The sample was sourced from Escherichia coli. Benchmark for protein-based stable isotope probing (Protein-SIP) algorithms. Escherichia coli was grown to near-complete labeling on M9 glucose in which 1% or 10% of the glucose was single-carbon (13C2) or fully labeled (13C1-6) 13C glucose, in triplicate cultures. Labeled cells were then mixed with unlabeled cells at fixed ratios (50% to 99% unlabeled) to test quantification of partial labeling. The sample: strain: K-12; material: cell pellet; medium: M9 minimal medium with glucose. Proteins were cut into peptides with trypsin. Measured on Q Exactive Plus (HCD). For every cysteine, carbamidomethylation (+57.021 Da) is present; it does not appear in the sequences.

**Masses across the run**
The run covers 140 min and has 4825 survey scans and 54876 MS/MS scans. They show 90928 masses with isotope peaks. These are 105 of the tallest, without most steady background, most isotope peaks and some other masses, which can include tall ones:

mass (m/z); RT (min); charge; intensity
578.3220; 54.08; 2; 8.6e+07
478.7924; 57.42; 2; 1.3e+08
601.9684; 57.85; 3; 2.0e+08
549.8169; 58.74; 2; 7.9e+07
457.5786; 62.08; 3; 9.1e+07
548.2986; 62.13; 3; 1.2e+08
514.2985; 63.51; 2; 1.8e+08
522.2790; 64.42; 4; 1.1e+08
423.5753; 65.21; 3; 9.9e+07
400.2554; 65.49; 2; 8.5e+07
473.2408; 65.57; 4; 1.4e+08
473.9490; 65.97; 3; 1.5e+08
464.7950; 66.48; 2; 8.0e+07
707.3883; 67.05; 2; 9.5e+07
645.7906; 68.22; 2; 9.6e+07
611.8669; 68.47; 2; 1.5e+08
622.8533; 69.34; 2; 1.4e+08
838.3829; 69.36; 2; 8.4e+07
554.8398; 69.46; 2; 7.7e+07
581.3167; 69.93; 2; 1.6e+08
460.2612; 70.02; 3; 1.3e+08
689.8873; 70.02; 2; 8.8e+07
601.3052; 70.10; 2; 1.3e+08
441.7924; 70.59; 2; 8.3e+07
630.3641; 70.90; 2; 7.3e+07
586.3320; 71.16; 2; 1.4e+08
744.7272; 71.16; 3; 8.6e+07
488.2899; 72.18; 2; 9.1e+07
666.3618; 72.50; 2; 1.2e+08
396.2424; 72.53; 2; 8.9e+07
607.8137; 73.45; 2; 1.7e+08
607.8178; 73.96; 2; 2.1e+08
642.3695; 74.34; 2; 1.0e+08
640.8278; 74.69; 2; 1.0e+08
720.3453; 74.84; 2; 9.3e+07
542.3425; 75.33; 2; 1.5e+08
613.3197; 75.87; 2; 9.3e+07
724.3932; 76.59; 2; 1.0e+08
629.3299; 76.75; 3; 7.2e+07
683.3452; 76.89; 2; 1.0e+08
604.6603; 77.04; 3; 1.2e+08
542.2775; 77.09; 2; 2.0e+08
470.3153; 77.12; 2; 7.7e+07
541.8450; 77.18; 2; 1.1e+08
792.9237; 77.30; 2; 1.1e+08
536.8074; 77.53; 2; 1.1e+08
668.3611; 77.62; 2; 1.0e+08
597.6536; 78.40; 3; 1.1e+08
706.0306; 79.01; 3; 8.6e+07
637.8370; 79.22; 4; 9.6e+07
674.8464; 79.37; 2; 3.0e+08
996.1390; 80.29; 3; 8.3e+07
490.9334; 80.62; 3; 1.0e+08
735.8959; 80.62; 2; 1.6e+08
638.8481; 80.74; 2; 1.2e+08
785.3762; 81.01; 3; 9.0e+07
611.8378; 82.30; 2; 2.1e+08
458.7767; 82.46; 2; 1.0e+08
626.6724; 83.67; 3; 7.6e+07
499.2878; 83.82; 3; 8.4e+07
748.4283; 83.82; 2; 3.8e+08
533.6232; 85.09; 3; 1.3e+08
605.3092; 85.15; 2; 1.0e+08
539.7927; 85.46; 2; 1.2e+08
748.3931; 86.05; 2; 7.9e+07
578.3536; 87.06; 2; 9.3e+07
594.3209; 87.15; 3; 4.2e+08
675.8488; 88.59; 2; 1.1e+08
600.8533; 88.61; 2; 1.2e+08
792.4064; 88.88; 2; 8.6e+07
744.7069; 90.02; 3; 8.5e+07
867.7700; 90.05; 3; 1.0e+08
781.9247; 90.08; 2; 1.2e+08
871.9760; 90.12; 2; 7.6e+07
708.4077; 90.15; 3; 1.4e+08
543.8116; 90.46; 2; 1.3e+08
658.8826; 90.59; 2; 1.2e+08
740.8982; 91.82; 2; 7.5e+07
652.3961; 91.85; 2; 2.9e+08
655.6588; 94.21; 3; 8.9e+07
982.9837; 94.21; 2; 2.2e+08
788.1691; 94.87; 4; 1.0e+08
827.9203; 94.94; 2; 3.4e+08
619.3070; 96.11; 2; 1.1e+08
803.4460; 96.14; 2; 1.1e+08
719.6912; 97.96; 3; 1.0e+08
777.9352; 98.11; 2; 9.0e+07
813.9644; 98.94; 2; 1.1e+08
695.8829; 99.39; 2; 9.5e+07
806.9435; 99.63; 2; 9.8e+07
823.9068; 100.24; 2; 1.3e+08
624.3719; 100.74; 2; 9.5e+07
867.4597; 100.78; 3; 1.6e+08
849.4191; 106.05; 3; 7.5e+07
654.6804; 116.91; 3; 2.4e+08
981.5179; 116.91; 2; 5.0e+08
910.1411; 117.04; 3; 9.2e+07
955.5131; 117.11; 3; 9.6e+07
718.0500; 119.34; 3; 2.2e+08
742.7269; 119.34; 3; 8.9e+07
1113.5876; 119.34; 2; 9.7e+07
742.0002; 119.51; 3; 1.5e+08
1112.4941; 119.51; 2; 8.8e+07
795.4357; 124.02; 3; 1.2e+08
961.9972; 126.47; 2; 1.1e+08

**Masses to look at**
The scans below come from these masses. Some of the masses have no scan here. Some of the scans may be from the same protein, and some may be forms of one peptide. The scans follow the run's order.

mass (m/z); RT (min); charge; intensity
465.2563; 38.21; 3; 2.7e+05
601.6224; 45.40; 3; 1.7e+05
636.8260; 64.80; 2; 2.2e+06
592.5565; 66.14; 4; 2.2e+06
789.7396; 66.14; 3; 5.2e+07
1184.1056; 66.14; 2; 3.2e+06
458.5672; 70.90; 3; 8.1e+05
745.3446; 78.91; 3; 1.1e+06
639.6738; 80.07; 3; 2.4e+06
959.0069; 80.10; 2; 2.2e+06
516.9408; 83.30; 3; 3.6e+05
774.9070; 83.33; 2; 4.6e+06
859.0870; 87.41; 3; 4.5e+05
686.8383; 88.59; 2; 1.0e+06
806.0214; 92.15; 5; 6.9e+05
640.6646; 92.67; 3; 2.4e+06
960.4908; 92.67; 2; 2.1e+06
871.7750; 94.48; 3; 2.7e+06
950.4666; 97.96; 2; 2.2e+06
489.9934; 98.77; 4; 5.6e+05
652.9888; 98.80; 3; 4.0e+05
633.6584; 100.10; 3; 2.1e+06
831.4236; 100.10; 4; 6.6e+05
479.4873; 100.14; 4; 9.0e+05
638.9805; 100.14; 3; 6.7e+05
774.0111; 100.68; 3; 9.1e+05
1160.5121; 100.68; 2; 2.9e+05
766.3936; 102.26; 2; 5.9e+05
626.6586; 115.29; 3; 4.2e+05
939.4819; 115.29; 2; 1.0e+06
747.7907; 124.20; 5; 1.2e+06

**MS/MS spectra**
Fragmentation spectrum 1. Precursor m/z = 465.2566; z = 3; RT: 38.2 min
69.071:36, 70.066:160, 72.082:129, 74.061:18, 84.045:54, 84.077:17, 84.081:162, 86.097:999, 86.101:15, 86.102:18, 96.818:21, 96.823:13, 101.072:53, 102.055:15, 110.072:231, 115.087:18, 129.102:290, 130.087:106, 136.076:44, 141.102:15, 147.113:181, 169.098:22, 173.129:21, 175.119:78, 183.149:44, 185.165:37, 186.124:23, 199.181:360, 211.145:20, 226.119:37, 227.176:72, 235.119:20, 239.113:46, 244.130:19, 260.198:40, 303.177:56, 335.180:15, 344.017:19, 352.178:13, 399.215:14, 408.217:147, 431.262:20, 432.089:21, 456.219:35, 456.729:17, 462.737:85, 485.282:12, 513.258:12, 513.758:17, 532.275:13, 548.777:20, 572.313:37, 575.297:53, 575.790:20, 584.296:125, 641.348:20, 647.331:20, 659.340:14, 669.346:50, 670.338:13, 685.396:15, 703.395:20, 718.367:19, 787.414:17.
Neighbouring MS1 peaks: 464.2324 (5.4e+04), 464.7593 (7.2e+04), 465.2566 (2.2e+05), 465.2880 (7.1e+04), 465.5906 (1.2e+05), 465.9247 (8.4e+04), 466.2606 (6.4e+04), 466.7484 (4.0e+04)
Match: IIAATHQNLEQR - 0.99
From: DNA-binding transcriptional regulator NtrC (glnG, P0AFB9)
Annotation:
175.12,y1
303.18,y2
659.34,y5
787.41,y6
462.74,y7^2
513.26,y8^2
548.78,y9^2
584.30,y10^2
227.18,b2
575.30,y10-H2O^2
575.79,y10-NH3^2
199.18,a2
226.12,int AAT-H2O
239.11,int TH
244.13,int AAT
74.06,T immonium
84.05,E-H2O immonium
86.10,L/I immonium
101.07,Q immonium
102.06,E immonium
110.07,H immonium

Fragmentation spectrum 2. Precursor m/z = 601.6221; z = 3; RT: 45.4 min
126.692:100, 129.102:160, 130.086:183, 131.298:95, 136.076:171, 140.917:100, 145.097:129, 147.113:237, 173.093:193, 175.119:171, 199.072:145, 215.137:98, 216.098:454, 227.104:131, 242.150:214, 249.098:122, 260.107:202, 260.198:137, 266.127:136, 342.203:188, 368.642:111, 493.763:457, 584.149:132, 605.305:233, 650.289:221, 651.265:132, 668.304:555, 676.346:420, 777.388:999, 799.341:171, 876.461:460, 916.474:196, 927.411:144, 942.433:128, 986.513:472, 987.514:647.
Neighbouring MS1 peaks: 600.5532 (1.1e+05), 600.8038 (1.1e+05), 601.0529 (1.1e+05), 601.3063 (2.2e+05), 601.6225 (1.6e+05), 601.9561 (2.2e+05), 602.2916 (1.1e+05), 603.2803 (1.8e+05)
Match: QHATTEMQVTAAQMQK - 0.99
From: Protein TraB (traB, P41067)
Annotation:
147.11,y1
605.31,y5
676.35,y6
777.39,y7
876.46,y8
266.13,b2
668.30,b6
799.34,b7
927.41,b8
129.10,y1-H2O
130.09,y1-NH3
986.51,y9-H2O
493.76,y9-H2O^2
249.10,b2-NH3
650.29,b6-H2O
651.27,b6-NH3
145.10,int AT-CO
173.09,int AT
260.11,int MQ

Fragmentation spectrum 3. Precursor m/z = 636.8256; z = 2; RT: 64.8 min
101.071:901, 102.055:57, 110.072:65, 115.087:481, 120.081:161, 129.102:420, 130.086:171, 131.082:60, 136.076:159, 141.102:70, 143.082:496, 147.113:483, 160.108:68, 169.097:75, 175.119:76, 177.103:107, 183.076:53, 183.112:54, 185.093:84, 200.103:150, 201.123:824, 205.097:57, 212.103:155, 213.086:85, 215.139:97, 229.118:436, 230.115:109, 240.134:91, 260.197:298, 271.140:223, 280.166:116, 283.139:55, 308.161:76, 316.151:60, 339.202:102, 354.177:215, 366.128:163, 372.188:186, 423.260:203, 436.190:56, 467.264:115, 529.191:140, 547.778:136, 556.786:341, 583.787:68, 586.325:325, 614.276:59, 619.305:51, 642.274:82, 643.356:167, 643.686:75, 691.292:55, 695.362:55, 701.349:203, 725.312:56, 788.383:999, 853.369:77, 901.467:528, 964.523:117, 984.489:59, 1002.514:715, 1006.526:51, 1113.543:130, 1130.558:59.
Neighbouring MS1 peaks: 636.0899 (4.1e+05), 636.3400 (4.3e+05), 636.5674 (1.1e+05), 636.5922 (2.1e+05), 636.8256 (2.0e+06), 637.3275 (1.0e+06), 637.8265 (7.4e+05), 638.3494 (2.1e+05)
Match: AAQTLSDYYIK - 0.99
From: Protein TraB (traB, P41067)
Annotation:
147.11,y1
260.20,y2
423.26,y3
586.33,y4
701.35,y5
788.38,y6
901.47,y7
1002.51,y8
143.08,b2
271.14,b3
372.19,b4
129.10,y1-H2O
130.09,y1-NH3
1113.54,y9-NH3
556.79,y9-H2O^2
354.18,b4-H2O
467.26,b5-H2O
115.09,a2
183.11,int LS-H2O
200.10,int AQ
201.12,int LS
212.10,int QT-H2O
215.14,int TL
230.12,int QT
316.15,int LSD
366.13,int SDY
529.19,int SDYY
101.07,Q immonium
136.08,Y immonium

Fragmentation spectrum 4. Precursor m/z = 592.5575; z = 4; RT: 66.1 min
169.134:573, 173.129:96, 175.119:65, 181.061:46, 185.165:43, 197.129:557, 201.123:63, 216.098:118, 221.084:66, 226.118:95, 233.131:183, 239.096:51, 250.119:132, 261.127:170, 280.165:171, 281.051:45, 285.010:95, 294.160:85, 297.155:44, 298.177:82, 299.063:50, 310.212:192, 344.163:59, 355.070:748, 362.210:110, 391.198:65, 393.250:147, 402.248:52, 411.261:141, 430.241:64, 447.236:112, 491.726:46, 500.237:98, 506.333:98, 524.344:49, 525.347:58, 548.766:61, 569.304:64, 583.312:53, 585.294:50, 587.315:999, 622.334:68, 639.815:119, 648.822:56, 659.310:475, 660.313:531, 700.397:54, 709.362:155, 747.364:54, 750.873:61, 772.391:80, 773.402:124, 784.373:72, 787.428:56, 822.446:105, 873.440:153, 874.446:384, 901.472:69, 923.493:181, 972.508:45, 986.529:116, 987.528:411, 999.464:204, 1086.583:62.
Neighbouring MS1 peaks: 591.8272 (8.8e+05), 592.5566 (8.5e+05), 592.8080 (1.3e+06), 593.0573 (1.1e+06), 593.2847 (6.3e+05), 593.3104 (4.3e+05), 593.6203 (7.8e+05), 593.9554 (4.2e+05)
Match: SQTVHFQGNPVTVANSIPQAGSK - 0.90
From: Thiol peroxidase (tpx, P0A864)
Annotation:
362.21,y4
587.32,y6
294.16,y6^2
700.40,y7
787.43,y8
901.47,y9
972.51,y10
216.10,b2
999.46,b9
500.24,b9^2
548.77,b10^2
648.82,b12^2
569.30,y6-H2O
491.73,b9-NH3^2
639.82,b12-H2O^2
280.17,int PVT-H2O
297.16,int PQA
298.18,int PVT
Another precursor seems to contribute: PVITLPDGSQR (2+, m/z 591.83): y1 175.12, b2 197.13, b3 310.21, b4 411.26, b5 524.34, y6 659.31, y7 772.39, y8 873.44, y9 986.53

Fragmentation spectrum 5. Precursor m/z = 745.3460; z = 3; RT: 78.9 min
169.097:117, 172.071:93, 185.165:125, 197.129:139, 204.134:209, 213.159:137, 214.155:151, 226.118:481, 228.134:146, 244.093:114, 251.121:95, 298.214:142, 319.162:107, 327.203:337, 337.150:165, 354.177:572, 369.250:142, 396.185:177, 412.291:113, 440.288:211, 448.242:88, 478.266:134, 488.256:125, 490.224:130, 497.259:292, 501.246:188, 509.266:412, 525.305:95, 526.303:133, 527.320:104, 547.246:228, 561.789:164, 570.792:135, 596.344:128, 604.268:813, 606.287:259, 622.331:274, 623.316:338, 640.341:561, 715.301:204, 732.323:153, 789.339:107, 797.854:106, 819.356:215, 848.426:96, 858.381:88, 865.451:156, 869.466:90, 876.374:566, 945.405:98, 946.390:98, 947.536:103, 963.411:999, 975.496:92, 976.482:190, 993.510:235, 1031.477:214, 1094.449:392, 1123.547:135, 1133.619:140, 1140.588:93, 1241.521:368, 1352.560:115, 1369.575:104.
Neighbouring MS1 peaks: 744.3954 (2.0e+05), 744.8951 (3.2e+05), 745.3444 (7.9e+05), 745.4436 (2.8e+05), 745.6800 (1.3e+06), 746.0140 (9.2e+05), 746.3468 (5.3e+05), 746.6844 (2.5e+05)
Match: QLGNLNPQQFMSGSQGGGNDGK - 0.99
From: Protein TraB (traB, P41067)
Annotation:
204.13,y2
319.16,y3
490.22,y5
547.25,y6
604.27,y7
732.32,y8
819.36,y9
876.37,y10
963.41,y11
1094.45,y12
1241.52,y13
1369.58,y14
797.85,y16^2
526.30,b5
640.34,b6
865.45,b8
993.51,b9
1140.59,b10
715.30,y8-NH3
858.38,y10-H2O
945.41,y11-H2O
946.39,y11-NH3
1352.56,y14-NH3
789.34,y16-NH3^2
396.19,b4-NH3
509.27,b5-NH3
622.33,b6-H2O
623.32,b6-NH3
848.43,b8-NH3
975.50,b9-H2O
976.48,b9-NH3
1123.55,b10-NH3
214.16,a2
172.07,int GN
226.12,int PQ
228.13,int NL
354.18,int PQQ
501.25,int PQQF

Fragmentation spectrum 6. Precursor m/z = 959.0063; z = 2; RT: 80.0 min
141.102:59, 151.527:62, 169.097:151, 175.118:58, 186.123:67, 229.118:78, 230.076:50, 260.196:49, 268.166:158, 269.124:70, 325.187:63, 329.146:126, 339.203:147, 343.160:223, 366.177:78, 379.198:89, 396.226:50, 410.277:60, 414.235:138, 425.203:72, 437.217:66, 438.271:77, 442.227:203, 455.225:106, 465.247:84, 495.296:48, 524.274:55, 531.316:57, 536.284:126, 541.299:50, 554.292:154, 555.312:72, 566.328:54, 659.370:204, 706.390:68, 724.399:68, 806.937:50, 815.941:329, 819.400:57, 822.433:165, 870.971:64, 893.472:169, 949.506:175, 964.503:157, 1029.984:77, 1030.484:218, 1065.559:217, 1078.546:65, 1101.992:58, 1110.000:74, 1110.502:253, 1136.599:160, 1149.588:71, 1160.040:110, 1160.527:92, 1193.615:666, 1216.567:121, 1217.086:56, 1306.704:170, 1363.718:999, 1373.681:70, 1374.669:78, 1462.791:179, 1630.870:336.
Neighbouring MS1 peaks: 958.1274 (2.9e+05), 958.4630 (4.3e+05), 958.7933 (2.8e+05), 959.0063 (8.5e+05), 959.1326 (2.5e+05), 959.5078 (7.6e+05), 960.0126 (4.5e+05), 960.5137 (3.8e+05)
Match: ASQPAVGLGATAAYGAGDVLK - 0.99
From: Protein TraB (traB, P41067)
Annotation:
260.20,y2
531.32,y5
659.37,y7
822.43,y8
893.47,y9
964.50,y10
1065.56,y11
1136.60,y12
1193.62,y13
1306.70,y14
1363.72,y15
1462.79,y16
1630.87,y18
815.94,y18^2
455.23,b5
554.29,b6
724.40,b8
524.27,y11-H2O^2
806.94,y18-H2O^2
870.97,y19-H2O^2
269.12,b3-H2O
366.18,b4-H2O
437.22,b5-H2O
536.28,b6-H2O
706.39,b8-H2O
1078.55,b13-NH3
141.10,int PA-CO
169.10,int PA
268.17,int PAV
325.19,int PAVG
396.23,int QPAV
438.27,int PAVGL
495.30,int PAVGLG
Another precursor seems to contribute: IDNVLVCPNSNCISHAEPVSSSFAVR (3+, m/z 958.13): y1 175.12, b2 229.12, b3 343.16, b4 442.23, b5 555.31, y9 949.51, y11 1149.59, y13 1373.68

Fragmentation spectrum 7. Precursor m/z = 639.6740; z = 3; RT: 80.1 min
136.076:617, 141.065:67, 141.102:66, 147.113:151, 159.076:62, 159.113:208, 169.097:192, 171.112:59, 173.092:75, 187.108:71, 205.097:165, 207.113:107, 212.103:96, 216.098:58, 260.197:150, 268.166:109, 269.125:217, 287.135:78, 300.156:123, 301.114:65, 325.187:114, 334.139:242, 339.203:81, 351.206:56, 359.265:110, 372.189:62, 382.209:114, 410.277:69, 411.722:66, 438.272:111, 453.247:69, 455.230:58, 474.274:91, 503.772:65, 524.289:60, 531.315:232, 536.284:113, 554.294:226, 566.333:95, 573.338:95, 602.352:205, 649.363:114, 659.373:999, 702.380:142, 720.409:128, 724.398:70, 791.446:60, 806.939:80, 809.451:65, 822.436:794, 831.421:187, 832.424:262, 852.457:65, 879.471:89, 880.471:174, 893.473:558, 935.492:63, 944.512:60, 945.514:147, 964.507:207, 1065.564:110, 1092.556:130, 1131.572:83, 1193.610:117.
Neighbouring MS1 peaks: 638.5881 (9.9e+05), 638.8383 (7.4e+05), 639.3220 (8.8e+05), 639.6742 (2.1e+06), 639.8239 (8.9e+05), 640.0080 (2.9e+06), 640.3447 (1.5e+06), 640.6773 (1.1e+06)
Same neutral mass as scan 6, at another charge and at about the same time. The peaks in common include that scan's y2, y5, y7, y8, y9, y10, y11 and y13.
Match: ASQPAVGLGATAAYGAGDVLK - 0.99
From: Protein TraB (traB, P41067)
Annotation:
147.11,y1
260.20,y2
359.27,y3
531.32,y5
602.35,y6
659.37,y7
822.44,y8
411.72,y8^2
893.47,y9
964.51,y10
1065.56,y11
1193.61,y13
159.08,b2
287.14,b3
455.23,b5
554.29,b6
724.40,b8
852.46,b10
806.94,y18-H2O^2
141.07,b2-H2O
269.13,b3-H2O
536.28,b6-H2O
935.49,b11-H2O
141.10,int PA-CO
169.10,int PA
171.11,int AV
173.09,int AT
216.10,int SQ
268.17,int PAV
301.11,int GAGD
325.19,int PAVG
438.27,int PAVGL
136.08,Y immonium

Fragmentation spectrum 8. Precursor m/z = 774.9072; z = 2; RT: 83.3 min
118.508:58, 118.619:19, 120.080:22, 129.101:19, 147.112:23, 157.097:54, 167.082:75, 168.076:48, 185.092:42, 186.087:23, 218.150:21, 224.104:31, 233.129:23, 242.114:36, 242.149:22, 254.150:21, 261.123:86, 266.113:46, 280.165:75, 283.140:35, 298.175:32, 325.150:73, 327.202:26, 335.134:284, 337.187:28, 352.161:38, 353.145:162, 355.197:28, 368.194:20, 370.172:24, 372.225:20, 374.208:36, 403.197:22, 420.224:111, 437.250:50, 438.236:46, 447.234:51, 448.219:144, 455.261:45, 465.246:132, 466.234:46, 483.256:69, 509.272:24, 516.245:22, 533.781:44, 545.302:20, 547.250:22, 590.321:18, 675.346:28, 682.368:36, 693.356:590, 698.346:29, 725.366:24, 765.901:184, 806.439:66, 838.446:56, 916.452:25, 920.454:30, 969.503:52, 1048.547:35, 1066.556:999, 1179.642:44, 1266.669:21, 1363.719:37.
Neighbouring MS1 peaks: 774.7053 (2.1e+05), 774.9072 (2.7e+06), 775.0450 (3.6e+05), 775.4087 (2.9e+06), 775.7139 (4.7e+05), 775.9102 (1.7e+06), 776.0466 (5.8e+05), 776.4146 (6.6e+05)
Match: QGPSLPYIPSGSFAK - 0.99
From: Protein TraB (traB, P41067)
Annotation:
147.11,y1
218.15,y2
509.27,y5
693.36,y7
806.44,y8
969.50,y9
1066.56,y10
533.78,y10^2
1179.64,y11
590.32,y11^2
1266.67,y12
1363.72,y13
682.37,y13^2
186.09,b2
283.14,b3
370.17,b4
483.26,b5
129.10,y1-H2O
675.35,y7-H2O
1048.55,y10-H2O
168.08,b2-H2O
266.11,b3-NH3
352.16,b4-H2O
353.15,b4-NH3
465.25,b5-H2O
466.23,b5-NH3
725.37,b7-H2O
838.45,b8-H2O
455.26,a5
765.90,p-H2O^2
157.10,int PS-CO
167.08,int PS-H2O
185.09,int PS
224.10,int GPS-H2O
233.13,int PY-CO
242.11,int GPS
261.12,int PY
280.17,int PSL-H2O
298.18,int PSL
355.20,int GPSL
374.21,int LPY
547.25,int PSGSFA
120.08,F immonium

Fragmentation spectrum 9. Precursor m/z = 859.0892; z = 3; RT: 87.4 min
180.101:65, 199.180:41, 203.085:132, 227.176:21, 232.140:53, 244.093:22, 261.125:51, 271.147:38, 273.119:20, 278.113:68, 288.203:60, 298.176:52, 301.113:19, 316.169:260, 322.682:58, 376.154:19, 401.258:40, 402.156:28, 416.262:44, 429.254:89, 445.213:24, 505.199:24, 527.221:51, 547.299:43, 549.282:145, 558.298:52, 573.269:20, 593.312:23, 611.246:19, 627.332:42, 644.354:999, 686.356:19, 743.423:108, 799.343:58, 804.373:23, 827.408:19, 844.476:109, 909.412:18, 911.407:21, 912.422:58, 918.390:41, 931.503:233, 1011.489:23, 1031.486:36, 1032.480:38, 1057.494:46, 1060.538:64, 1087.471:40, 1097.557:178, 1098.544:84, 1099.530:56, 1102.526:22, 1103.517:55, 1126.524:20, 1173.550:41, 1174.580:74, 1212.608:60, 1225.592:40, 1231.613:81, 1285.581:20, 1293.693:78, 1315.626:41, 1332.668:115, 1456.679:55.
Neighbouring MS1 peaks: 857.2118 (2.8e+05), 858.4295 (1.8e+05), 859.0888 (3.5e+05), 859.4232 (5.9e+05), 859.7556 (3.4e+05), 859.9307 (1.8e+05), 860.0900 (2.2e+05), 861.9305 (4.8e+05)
Match: AMLIEGADANASVTGNESTVPMQLR - 0.99
From: Protein TraB (traB, P41067)
Annotation:
288.20,y2
416.26,y3
547.30,y4
644.35,y5
322.68,y5^2
743.42,y6
844.48,y7
931.50,y8
1060.54,y9
1174.58,y10
1231.61,y11
1332.67,y12
203.09,b2
316.17,b3
429.25,b4
558.30,b5
686.36,b7
1057.49,b11
627.33,y5-NH3
1315.63,y12-NH3
1126.52,b12-H2O
1225.59,b13-H2O
401.26,a4
199.18,int LI-CO
227.18,int LI
244.09,int NE
273.12,int NAS
298.18,int TVP
301.11,int DAN

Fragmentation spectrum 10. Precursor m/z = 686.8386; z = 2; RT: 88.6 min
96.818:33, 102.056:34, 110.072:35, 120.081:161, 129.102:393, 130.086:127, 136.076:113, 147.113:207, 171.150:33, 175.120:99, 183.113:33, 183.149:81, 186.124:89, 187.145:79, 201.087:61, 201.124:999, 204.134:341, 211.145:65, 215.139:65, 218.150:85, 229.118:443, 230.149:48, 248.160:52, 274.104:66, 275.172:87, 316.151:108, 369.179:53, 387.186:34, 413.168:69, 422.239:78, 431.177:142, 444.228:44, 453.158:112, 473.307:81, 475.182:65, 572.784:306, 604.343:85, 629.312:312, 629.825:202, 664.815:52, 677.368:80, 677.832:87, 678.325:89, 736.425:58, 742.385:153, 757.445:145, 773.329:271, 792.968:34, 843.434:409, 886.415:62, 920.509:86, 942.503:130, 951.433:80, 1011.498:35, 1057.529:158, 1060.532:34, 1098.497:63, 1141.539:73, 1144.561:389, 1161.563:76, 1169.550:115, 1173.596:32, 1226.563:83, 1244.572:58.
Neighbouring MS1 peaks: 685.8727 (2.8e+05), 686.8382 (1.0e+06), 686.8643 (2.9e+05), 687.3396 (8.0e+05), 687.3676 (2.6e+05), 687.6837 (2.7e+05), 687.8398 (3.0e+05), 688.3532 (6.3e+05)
Match: none found

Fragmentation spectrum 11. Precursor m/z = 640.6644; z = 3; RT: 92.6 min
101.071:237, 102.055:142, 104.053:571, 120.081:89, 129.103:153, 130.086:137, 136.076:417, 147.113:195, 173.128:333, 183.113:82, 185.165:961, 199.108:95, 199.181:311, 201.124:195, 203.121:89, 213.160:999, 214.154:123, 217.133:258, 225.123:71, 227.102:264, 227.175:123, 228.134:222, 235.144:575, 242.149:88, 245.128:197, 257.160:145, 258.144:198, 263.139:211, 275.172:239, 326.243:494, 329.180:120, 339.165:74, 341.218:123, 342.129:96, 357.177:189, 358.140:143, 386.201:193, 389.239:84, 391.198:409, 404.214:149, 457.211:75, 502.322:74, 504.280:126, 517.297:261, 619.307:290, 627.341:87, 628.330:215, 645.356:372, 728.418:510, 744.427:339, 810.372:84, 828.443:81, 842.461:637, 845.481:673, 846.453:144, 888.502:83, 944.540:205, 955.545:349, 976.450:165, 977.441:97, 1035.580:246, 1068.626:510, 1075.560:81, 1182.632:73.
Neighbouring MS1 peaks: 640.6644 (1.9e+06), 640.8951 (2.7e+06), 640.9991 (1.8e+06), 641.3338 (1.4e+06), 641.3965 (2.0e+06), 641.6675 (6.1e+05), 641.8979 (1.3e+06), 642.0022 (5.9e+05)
Match: YVQIDPEMVTVQLEQK - 0.99
From: Cell division topological specificity factor (minE, P0A736)
Annotation:
147.11,y1
275.17,y2
404.21,y3
517.30,y4
645.36,y5
744.43,y6
944.54,y8
263.14,b2
391.20,b3
504.28,b4
619.31,b5
976.45,b8
129.10,y1-H2O
130.09,y1-NH3
257.16,y2-H2O
258.14,y2-NH3
386.20,y3-H2O
627.34,y5-H2O
628.33,y5-NH3
828.44,y7-NH3
245.13,b2-H2O
235.14,a2
173.13,int VT-CO
183.11,int VT-H2O
199.11,int PE-CO
201.12,int VT
214.15,int QI-CO
227.10,int PE
228.13,int VQ
242.15,int QI
329.18,int TVQ
341.22,int VQI
342.13,int DPE
357.18,int QID
457.21,int PEMV
101.07,Q immonium
102.06,E immonium
104.05,M immonium
136.08,Y immonium
Another precursor seems to contribute: LVLINPELLEK (2+, m/z 640.90): b2 213.16, b3 326.24, y3 389.24, y4 502.32, y6 728.42, y7 842.46, y8 955.55, y9 1068.63

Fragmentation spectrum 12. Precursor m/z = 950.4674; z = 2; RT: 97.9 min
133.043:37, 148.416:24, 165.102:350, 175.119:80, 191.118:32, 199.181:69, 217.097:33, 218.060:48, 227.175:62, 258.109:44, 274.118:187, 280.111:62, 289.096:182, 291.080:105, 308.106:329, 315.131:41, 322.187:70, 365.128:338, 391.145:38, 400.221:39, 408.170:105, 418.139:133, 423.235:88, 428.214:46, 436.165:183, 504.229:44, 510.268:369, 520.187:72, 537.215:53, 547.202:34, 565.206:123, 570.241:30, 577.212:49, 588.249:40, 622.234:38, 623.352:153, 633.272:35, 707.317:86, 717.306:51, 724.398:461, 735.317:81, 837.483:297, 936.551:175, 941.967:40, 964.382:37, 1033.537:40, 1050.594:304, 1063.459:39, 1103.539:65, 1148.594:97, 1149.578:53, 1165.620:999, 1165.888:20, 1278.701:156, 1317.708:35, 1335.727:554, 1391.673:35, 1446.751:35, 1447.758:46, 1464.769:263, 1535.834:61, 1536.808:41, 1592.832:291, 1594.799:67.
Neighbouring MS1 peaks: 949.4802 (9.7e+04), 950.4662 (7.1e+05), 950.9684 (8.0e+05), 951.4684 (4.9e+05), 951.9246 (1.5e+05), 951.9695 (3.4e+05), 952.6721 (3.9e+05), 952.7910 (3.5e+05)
Match: FCGAEGLN[+0.9840]NVITLSTFR - 0.95
From: Thiol peroxidase (tpx, P0A864)
Annotation:
175.12,y1
322.19,y2
423.24,y3
510.27,y4
623.35,y5
724.40,y6
837.48,y7
936.55,y8
1050.59,y9
1165.62,y10
1278.70,y11
1335.73,y12
1464.77,y13
1592.83,y15
308.11,b2
365.13,b3
436.17,b4
565.21,b5
622.23,b6
735.32,b7
964.38,b9
1063.46,b10
1148.59,y10-NH3
1317.71,y12-H2O
1446.75,y13-H2O
547.20,b5-H2O
717.31,b7-H2O
280.11,a2
408.17,a4
537.22,a5
707.32,a7
218.06,int CG
258.11,int GAE
289.10,int CGA
315.13,int GAEG
418.14,int CGAE
133.04,C(cam) immonium
1447.76,y13-H2O iso1

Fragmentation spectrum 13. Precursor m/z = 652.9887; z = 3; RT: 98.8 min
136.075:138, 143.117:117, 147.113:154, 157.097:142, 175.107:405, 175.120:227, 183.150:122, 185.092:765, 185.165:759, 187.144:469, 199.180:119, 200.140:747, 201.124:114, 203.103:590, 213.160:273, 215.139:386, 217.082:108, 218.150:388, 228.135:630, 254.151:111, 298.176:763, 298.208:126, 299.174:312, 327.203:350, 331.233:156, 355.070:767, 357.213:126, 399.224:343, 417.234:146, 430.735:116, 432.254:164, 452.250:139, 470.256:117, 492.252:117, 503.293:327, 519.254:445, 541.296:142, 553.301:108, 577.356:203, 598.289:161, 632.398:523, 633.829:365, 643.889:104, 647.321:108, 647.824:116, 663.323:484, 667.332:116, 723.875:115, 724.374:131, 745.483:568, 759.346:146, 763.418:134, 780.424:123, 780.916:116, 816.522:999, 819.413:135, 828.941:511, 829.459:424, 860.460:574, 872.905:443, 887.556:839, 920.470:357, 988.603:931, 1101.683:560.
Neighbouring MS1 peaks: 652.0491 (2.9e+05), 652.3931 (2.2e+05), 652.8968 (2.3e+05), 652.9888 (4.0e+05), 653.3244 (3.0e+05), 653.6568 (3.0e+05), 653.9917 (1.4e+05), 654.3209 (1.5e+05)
Match: VLNIFPSIDTGVCAASVR and a calcium ion in place of two protons (+37.947 Da), position not fixed by the fragments - 0.90
From: Thiol peroxidase (tpx, P0A864)
Annotation:
175.12,y1
432.25,y4
503.29,y5
663.32,y6
819.41,y8
920.47,y9
759.35,y14^2
872.91,y16^2
213.16,b2
327.20,b3
185.17,a2
647.32,p-NH3^3

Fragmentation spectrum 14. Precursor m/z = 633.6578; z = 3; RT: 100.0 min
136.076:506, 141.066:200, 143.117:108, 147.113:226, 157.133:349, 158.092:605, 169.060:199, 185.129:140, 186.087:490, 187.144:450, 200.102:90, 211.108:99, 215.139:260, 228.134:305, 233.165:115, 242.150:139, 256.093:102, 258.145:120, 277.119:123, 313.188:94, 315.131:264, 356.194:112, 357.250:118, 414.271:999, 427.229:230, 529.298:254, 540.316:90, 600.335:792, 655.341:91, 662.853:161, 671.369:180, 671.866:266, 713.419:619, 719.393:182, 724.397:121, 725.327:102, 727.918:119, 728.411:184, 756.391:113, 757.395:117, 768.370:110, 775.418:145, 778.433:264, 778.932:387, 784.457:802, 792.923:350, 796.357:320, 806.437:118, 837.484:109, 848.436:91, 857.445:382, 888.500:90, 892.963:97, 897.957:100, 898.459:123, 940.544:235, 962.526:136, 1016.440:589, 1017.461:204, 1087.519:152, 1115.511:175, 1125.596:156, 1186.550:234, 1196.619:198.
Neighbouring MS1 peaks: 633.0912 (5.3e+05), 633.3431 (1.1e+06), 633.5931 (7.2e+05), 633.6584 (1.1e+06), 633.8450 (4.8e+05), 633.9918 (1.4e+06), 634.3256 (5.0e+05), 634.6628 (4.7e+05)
Match: unidentified

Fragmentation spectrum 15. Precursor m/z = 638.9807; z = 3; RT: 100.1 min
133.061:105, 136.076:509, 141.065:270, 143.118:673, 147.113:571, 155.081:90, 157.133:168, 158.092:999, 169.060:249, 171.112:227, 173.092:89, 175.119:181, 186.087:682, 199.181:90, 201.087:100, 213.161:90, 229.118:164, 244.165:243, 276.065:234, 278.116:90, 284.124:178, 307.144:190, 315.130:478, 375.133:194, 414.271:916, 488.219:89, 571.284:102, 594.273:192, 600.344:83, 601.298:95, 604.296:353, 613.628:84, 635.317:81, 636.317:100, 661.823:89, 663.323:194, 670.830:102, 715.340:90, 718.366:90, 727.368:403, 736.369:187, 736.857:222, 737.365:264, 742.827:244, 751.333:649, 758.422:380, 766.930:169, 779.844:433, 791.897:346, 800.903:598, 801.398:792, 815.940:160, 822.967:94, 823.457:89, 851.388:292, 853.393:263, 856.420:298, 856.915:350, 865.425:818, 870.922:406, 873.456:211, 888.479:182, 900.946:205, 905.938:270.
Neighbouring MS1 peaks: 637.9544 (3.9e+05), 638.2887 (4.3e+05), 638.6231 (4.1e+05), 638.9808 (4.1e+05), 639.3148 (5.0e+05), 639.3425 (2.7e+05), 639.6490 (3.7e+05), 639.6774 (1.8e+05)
Match: NAEFLQAYGVAIADGPLK + a calcium ion in place of two protons (+37.947 Da) (site open) - 0.90
From: Thiol peroxidase (tpx, P0A864)
Annotation:
147.11,y1
414.27,y4
284.12,y5^2
571.28,y11^2
670.83,y13^2
727.37,y14^2
800.90,y15^2
865.43,y16^2
900.95,y17^2
186.09,b2
315.13,b3
661.82,y13-H2O^2
718.37,y14-H2O^2
791.90,y15-H2O^2
856.42,y16-H2O^2
856.92,y16-NH3^2
169.06,b2-NH3
158.09,a2
143.12,int VA-CO
155.08,int GP
171.11,int VA
173.09,int AE-CO
201.09,int AE
136.08,Y immonium
801.40,y15^2 iso1

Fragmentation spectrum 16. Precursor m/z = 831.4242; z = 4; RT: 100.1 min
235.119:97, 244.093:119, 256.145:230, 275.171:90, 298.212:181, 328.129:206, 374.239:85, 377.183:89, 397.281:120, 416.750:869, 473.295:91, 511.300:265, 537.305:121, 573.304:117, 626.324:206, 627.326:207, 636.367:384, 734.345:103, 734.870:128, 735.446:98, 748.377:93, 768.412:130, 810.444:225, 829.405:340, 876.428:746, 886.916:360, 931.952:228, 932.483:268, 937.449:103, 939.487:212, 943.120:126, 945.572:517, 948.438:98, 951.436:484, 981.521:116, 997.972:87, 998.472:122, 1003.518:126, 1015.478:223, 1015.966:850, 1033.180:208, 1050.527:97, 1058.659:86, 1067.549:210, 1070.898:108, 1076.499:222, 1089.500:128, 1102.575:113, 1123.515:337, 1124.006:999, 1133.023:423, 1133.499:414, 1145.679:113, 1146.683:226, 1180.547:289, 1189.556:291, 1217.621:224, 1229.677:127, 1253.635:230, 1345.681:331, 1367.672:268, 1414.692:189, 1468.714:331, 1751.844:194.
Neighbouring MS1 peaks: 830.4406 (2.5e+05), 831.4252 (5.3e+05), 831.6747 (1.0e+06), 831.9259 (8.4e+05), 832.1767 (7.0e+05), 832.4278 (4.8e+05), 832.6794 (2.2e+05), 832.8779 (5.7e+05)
Match: ILAVVPHGEIEAVDQPWTNWQEALDHVQK - 0.99
From: Lipoprotein-releasing system transmembrane protein LolE (lolE, P75958)
Annotation:
275.17,y2
374.24,y3
511.30,y4
626.32,y5
810.44,y7
939.49,y8
1067.55,y9
1253.64,y10
1367.67,y11
1468.71,y12
734.87,y12^2
1751.84,y14
876.43,y14^2
997.97,y16^2
943.12,y24^3
298.21,b3
397.28,b4
1229.68,b12
1050.53,y9-NH3
931.95,y15-NH3^2
998.47,y16^2 iso1

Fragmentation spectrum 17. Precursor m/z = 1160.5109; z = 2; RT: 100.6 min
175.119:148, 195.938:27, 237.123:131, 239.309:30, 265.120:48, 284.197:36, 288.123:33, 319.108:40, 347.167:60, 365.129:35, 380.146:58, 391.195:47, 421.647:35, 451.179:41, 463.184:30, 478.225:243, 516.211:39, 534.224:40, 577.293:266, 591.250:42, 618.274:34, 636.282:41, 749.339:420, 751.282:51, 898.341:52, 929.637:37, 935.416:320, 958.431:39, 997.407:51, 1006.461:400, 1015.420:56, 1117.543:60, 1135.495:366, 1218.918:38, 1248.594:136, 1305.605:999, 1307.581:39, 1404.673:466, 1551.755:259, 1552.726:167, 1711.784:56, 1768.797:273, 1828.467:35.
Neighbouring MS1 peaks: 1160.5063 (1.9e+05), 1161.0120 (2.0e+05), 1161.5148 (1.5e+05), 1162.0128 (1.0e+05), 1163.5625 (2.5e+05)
Match: TYDATGCFVGLEAWGDVSSER - 0.99
From: Protein TraB (traB, P41067)
Annotation:
175.12,y1
391.20,y3
478.23,y4
577.29,y5
749.34,y7
935.42,y8
1006.46,y9
1135.50,y10
1248.59,y11
1305.61,y12
1404.67,y13
1551.76,y14
1711.78,y15
1768.80,y16
265.12,b2
380.15,b3
451.18,b4
1015.42,b9
534.22,b5-H2O
591.25,b6-H2O
751.28,b7-H2O
898.34,b8-H2O
997.41,b9-H2O
237.12,a2
319.11,int TGC
365.13,int GCF

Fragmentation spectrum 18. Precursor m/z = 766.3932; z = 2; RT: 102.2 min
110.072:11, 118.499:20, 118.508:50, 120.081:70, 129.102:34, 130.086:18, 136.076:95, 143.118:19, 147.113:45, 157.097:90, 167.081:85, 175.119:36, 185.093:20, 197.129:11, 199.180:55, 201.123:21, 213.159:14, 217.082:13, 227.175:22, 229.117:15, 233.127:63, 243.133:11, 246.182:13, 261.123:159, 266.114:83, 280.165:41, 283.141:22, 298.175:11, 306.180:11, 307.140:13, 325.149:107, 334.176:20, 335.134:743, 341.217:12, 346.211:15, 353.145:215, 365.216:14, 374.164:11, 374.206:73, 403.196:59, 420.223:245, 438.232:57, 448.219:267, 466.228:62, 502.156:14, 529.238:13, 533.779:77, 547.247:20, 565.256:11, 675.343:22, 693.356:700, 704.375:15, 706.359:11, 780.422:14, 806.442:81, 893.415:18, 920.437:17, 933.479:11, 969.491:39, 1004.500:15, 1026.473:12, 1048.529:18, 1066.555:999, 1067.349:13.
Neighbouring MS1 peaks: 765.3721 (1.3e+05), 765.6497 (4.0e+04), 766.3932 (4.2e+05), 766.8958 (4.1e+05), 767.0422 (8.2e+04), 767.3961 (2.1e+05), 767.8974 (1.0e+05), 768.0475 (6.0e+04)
Compared with scan 8, the neutral mass is about 17.03 Da lighter. Recurring here: that scan's y1, y7, y8, y9, y10 and y10^2. Shifted by that mass: that scan's b3 to 266.11, b4 to 353.15, b5 to 466.23.
Match: [-17.0265]-QGPSLPYIPSGSFAK - 0.99
From: Protein TraB (traB, P41067)
Annotation:
147.11,y1
365.22,y3
693.36,y7
806.44,y8
969.49,y9
1066.56,y10
533.78,y10^2
266.11,b3
353.15,b4
466.23,b5
129.10,y1-H2O
130.09,y1-NH3
201.12,y2-NH3
675.34,y7-H2O
335.13,b4-H2O
448.22,b5-H2O
325.15,a4
438.23,a5
157.10,int PS-CO
167.08,int PS-H2O
185.09,int PS
233.13,int PY-CO
261.12,int PY
280.17,int PSL-H2O
298.18,int PSL
374.21,int LPY
547.25,int PSGSFA
120.08,F immonium
136.08,Y immonium

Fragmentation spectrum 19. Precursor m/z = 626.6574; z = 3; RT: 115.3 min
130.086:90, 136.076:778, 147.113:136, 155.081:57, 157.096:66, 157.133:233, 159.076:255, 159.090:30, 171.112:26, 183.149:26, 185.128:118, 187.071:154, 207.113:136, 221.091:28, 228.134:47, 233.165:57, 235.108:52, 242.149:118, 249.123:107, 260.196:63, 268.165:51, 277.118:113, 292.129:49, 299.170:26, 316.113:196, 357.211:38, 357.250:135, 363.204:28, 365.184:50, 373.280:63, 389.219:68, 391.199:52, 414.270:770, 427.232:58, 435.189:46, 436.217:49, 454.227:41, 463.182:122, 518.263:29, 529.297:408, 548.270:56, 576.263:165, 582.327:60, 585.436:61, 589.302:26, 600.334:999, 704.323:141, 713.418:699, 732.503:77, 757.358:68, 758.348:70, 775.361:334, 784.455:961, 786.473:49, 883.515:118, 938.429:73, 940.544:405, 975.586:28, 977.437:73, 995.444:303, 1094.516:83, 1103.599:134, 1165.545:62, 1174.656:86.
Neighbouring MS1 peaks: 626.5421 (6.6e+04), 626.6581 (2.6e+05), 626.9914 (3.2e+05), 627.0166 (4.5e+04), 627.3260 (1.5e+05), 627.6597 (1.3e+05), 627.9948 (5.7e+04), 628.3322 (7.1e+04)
Match: N[+0.9840]AEFLQAYGVAIADGPLK - 0.99
From: Thiol peroxidase (tpx, P0A864)
Annotation:
147.11,y1
260.20,y2
357.25,y3
414.27,y4
529.30,y5
600.33,y6
713.42,y7
357.21,y7^2
784.46,y8
883.52,y9
940.54,y10
1103.60,y11
187.07,b2
316.11,b3
463.18,b4
576.26,b5
704.32,b6
775.36,b7
938.43,b8
995.44,b9
1094.52,b10
1165.55,b11
130.09,y1-NH3
582.33,y6-H2O
757.36,b7-H2O
977.44,b9-H2O
159.08,a2
435.19,a4
548.27,a5
155.08,int GP
157.10,int GV
157.13,int AI-CO
171.11,int VA
185.13,int AI
207.11,int AY-CO
221.09,int YG
228.13,int GVA
235.11,int AY
242.15,int LQ
249.12,int EF-CO
268.17,int GPL
277.12,int EF
292.13,int AYG
389.22,int FLQ
391.20,int AYGV
518.26,int EFLQ
136.08,Y immonium

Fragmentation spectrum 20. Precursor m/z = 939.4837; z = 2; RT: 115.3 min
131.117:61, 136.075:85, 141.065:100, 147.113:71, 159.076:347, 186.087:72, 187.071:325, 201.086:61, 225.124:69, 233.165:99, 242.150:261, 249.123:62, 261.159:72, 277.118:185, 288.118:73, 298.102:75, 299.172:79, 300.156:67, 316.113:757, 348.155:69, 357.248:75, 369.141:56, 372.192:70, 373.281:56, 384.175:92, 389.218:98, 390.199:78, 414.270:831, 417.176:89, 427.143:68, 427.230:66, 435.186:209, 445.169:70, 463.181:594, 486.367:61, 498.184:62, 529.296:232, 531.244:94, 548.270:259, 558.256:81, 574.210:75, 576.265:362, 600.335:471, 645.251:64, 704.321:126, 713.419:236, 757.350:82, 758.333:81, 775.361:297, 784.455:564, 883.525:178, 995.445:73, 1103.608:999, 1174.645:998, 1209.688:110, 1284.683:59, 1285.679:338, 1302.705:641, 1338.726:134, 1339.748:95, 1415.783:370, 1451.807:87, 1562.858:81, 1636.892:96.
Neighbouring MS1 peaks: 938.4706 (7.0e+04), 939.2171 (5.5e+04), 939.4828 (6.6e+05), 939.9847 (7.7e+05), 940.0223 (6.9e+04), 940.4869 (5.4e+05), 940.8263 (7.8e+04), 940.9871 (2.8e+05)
Same neutral mass as scan 19, at another charge and at about the same time. Shared peaks include scan 19's y3, y4, y5, y6, y7, y8, y9 and y11.
Match: N[+0.9840]AEFLQAYGVAIADGPLK - 0.98
From: Thiol peroxidase (tpx, P0A864)
Annotation:
147.11,y1
357.25,y3
414.27,y4
529.30,y5
600.34,y6
713.42,y7
784.46,y8
883.53,y9
1103.61,y11
1174.65,y12
1302.71,y13
1415.78,y14
1562.86,y15
187.07,b2
316.11,b3
463.18,b4
576.27,b5
704.32,b6
775.36,b7
995.45,b9
1284.68,y13-H2O
1285.68,y13-NH3
298.10,b3-H2O
445.17,b4-H2O
558.26,b5-H2O
757.35,b7-H2O
758.33,b7-NH3
159.08,a2
288.12,a3
435.19,a4
548.27,a5
201.09,int AE
233.17,int FL-CO
242.15,int LQ
249.12,int EF-CO
261.16,int FL
277.12,int EF
300.16,int IAD
348.16,int AEF
372.19,int EFL-H2O
389.22,int FLQ
390.20,int EFL
136.08,Y immonium

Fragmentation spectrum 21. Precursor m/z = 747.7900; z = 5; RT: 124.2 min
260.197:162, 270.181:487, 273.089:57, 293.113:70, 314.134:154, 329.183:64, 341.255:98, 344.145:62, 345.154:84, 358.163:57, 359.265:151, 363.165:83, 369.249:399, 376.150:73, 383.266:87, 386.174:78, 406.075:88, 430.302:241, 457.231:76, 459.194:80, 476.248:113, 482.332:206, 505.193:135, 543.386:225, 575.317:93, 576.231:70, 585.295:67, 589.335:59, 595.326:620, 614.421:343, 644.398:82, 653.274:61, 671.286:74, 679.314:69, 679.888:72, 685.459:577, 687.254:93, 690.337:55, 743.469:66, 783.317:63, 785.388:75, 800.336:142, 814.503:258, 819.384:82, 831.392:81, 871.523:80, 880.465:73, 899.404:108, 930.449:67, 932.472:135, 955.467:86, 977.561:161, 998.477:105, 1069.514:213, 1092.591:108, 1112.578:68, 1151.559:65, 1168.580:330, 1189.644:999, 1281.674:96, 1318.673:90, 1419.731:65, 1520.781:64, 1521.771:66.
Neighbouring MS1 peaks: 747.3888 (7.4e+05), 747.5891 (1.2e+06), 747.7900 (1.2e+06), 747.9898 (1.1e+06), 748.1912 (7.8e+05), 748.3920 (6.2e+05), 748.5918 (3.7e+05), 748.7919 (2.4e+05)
Match: AVVVIDENDNVIFSQLVDEITTEPDYEAALAVLK picked at isotope +2 - 0.98
From: Thiol peroxidase (tpx, P0A864)
Annotation:
260.20,y2
359.27,y3
430.30,y4
543.39,y5
614.42,y6
685.46,y7
814.50,y8
977.56,y9
1092.59,y10
1189.64,y11
595.33,y11^2
1419.73,y13
1520.78,y14
270.18,b3
369.25,b4
482.33,b5
955.47,b9
1069.51,b10
1168.58,b11
1281.67,b12
341.26,y3-H2O
1151.56,b11-NH3
293.11,int YE
329.18,int SQL
344.15,int VDE
345.15,int FSQ-H2O
358.16,int IDE
363.17,int FSQ
376.15,int PDY
457.23,int VIDE
476.25,int IFSQ
505.19,int EPDY
576.23,int PDYEA

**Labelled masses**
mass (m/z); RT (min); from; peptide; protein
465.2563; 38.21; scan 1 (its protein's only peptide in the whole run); IIAATHQNLEQR; glnG (rests on one peptide)
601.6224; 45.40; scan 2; QHATTEMQVTAAQMQK; traB
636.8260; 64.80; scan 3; AAQTLSDYYIK; traB
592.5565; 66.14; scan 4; SQTVHFQGNPVTVANSIPQAGSK; tpx
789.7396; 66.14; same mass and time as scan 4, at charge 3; SQTVHFQGNPVTVANSIPQAGSK; tpx
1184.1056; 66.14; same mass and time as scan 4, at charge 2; SQTVHFQGNPVTVANSIPQAGSK; tpx
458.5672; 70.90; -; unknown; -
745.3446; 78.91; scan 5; QLGNLNPQQFMSGSQGGGNDGK; traB
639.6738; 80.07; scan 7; ASQPAVGLGATAAYGAGDVLK; traB
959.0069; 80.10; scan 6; ASQPAVGLGATAAYGAGDVLK; traB
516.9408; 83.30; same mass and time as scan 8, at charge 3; QGPSLPYIPSGSFAK; traB
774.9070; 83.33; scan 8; QGPSLPYIPSGSFAK; traB
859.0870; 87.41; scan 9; AMLIEGADANASVTGNESTVPMQLR; traB
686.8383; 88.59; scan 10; unknown; -
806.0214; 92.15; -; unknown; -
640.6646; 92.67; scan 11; YVQIDPEMVTVQLEQK; minE
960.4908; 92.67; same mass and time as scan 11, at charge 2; YVQIDPEMVTVQLEQK; minE
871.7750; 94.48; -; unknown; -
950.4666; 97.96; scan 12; FCGAEGLN[+0.9840]NVITLSTFR; tpx
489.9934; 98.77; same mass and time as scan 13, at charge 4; VLNIFPSIDTGVCAASVR and a calcium ion in place of two protons (+37.947 Da), position not fixed by the fragments; tpx
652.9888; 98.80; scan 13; VLNIFPSIDTGVCAASVR with a calcium ion in place of two protons (+37.947 Da); the site is not settled; tpx
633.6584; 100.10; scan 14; unknown; -
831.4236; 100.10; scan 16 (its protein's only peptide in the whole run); ILAVVPHGEIEAVDQPWTNWQEALDHVQK; lolE (rests on one peptide)
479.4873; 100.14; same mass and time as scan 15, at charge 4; NAEFLQAYGVAIADGPLK with a calcium ion in place of two protons (+37.947 Da) (unlocalised); tpx
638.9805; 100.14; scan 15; NAEFLQAYGVAIADGPLK plus a calcium ion in place of two protons (+37.947 Da), site not determined; tpx
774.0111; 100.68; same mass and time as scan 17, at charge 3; TYDATGCFVGLEAWGDVSSER; traB
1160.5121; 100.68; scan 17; TYDATGCFVGLEAWGDVSSER; traB
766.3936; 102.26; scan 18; [-17.0265]-QGPSLPYIPSGSFAK; traB
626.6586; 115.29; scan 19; N[+0.9840]AEFLQAYGVAIADGPLK; tpx
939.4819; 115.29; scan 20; N[+0.9840]AEFLQAYGVAIADGPLK; tpx
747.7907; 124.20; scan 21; AVVVIDENDNVIFSQLVDEITTEPDYEAALAVLK picked at isotope +2; tpx

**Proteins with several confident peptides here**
- Scans 2, 3, 5, 6, 7, 8, 9, 17 and 18: 7 peptides of Protein TraB (traB, P41067). These scans cover residues 68-83, 207-246, 258-278, 342-362, 372-382 and 454-475 of its 475 residues.
- Scans 4, 12, 13, 15, 19, 20 and 21: 5 peptides of Thiol peroxidase (tpx, P0A864). These scans cover residues 2-24, 49-66, 94-128 and 134-167 of its 168 residues.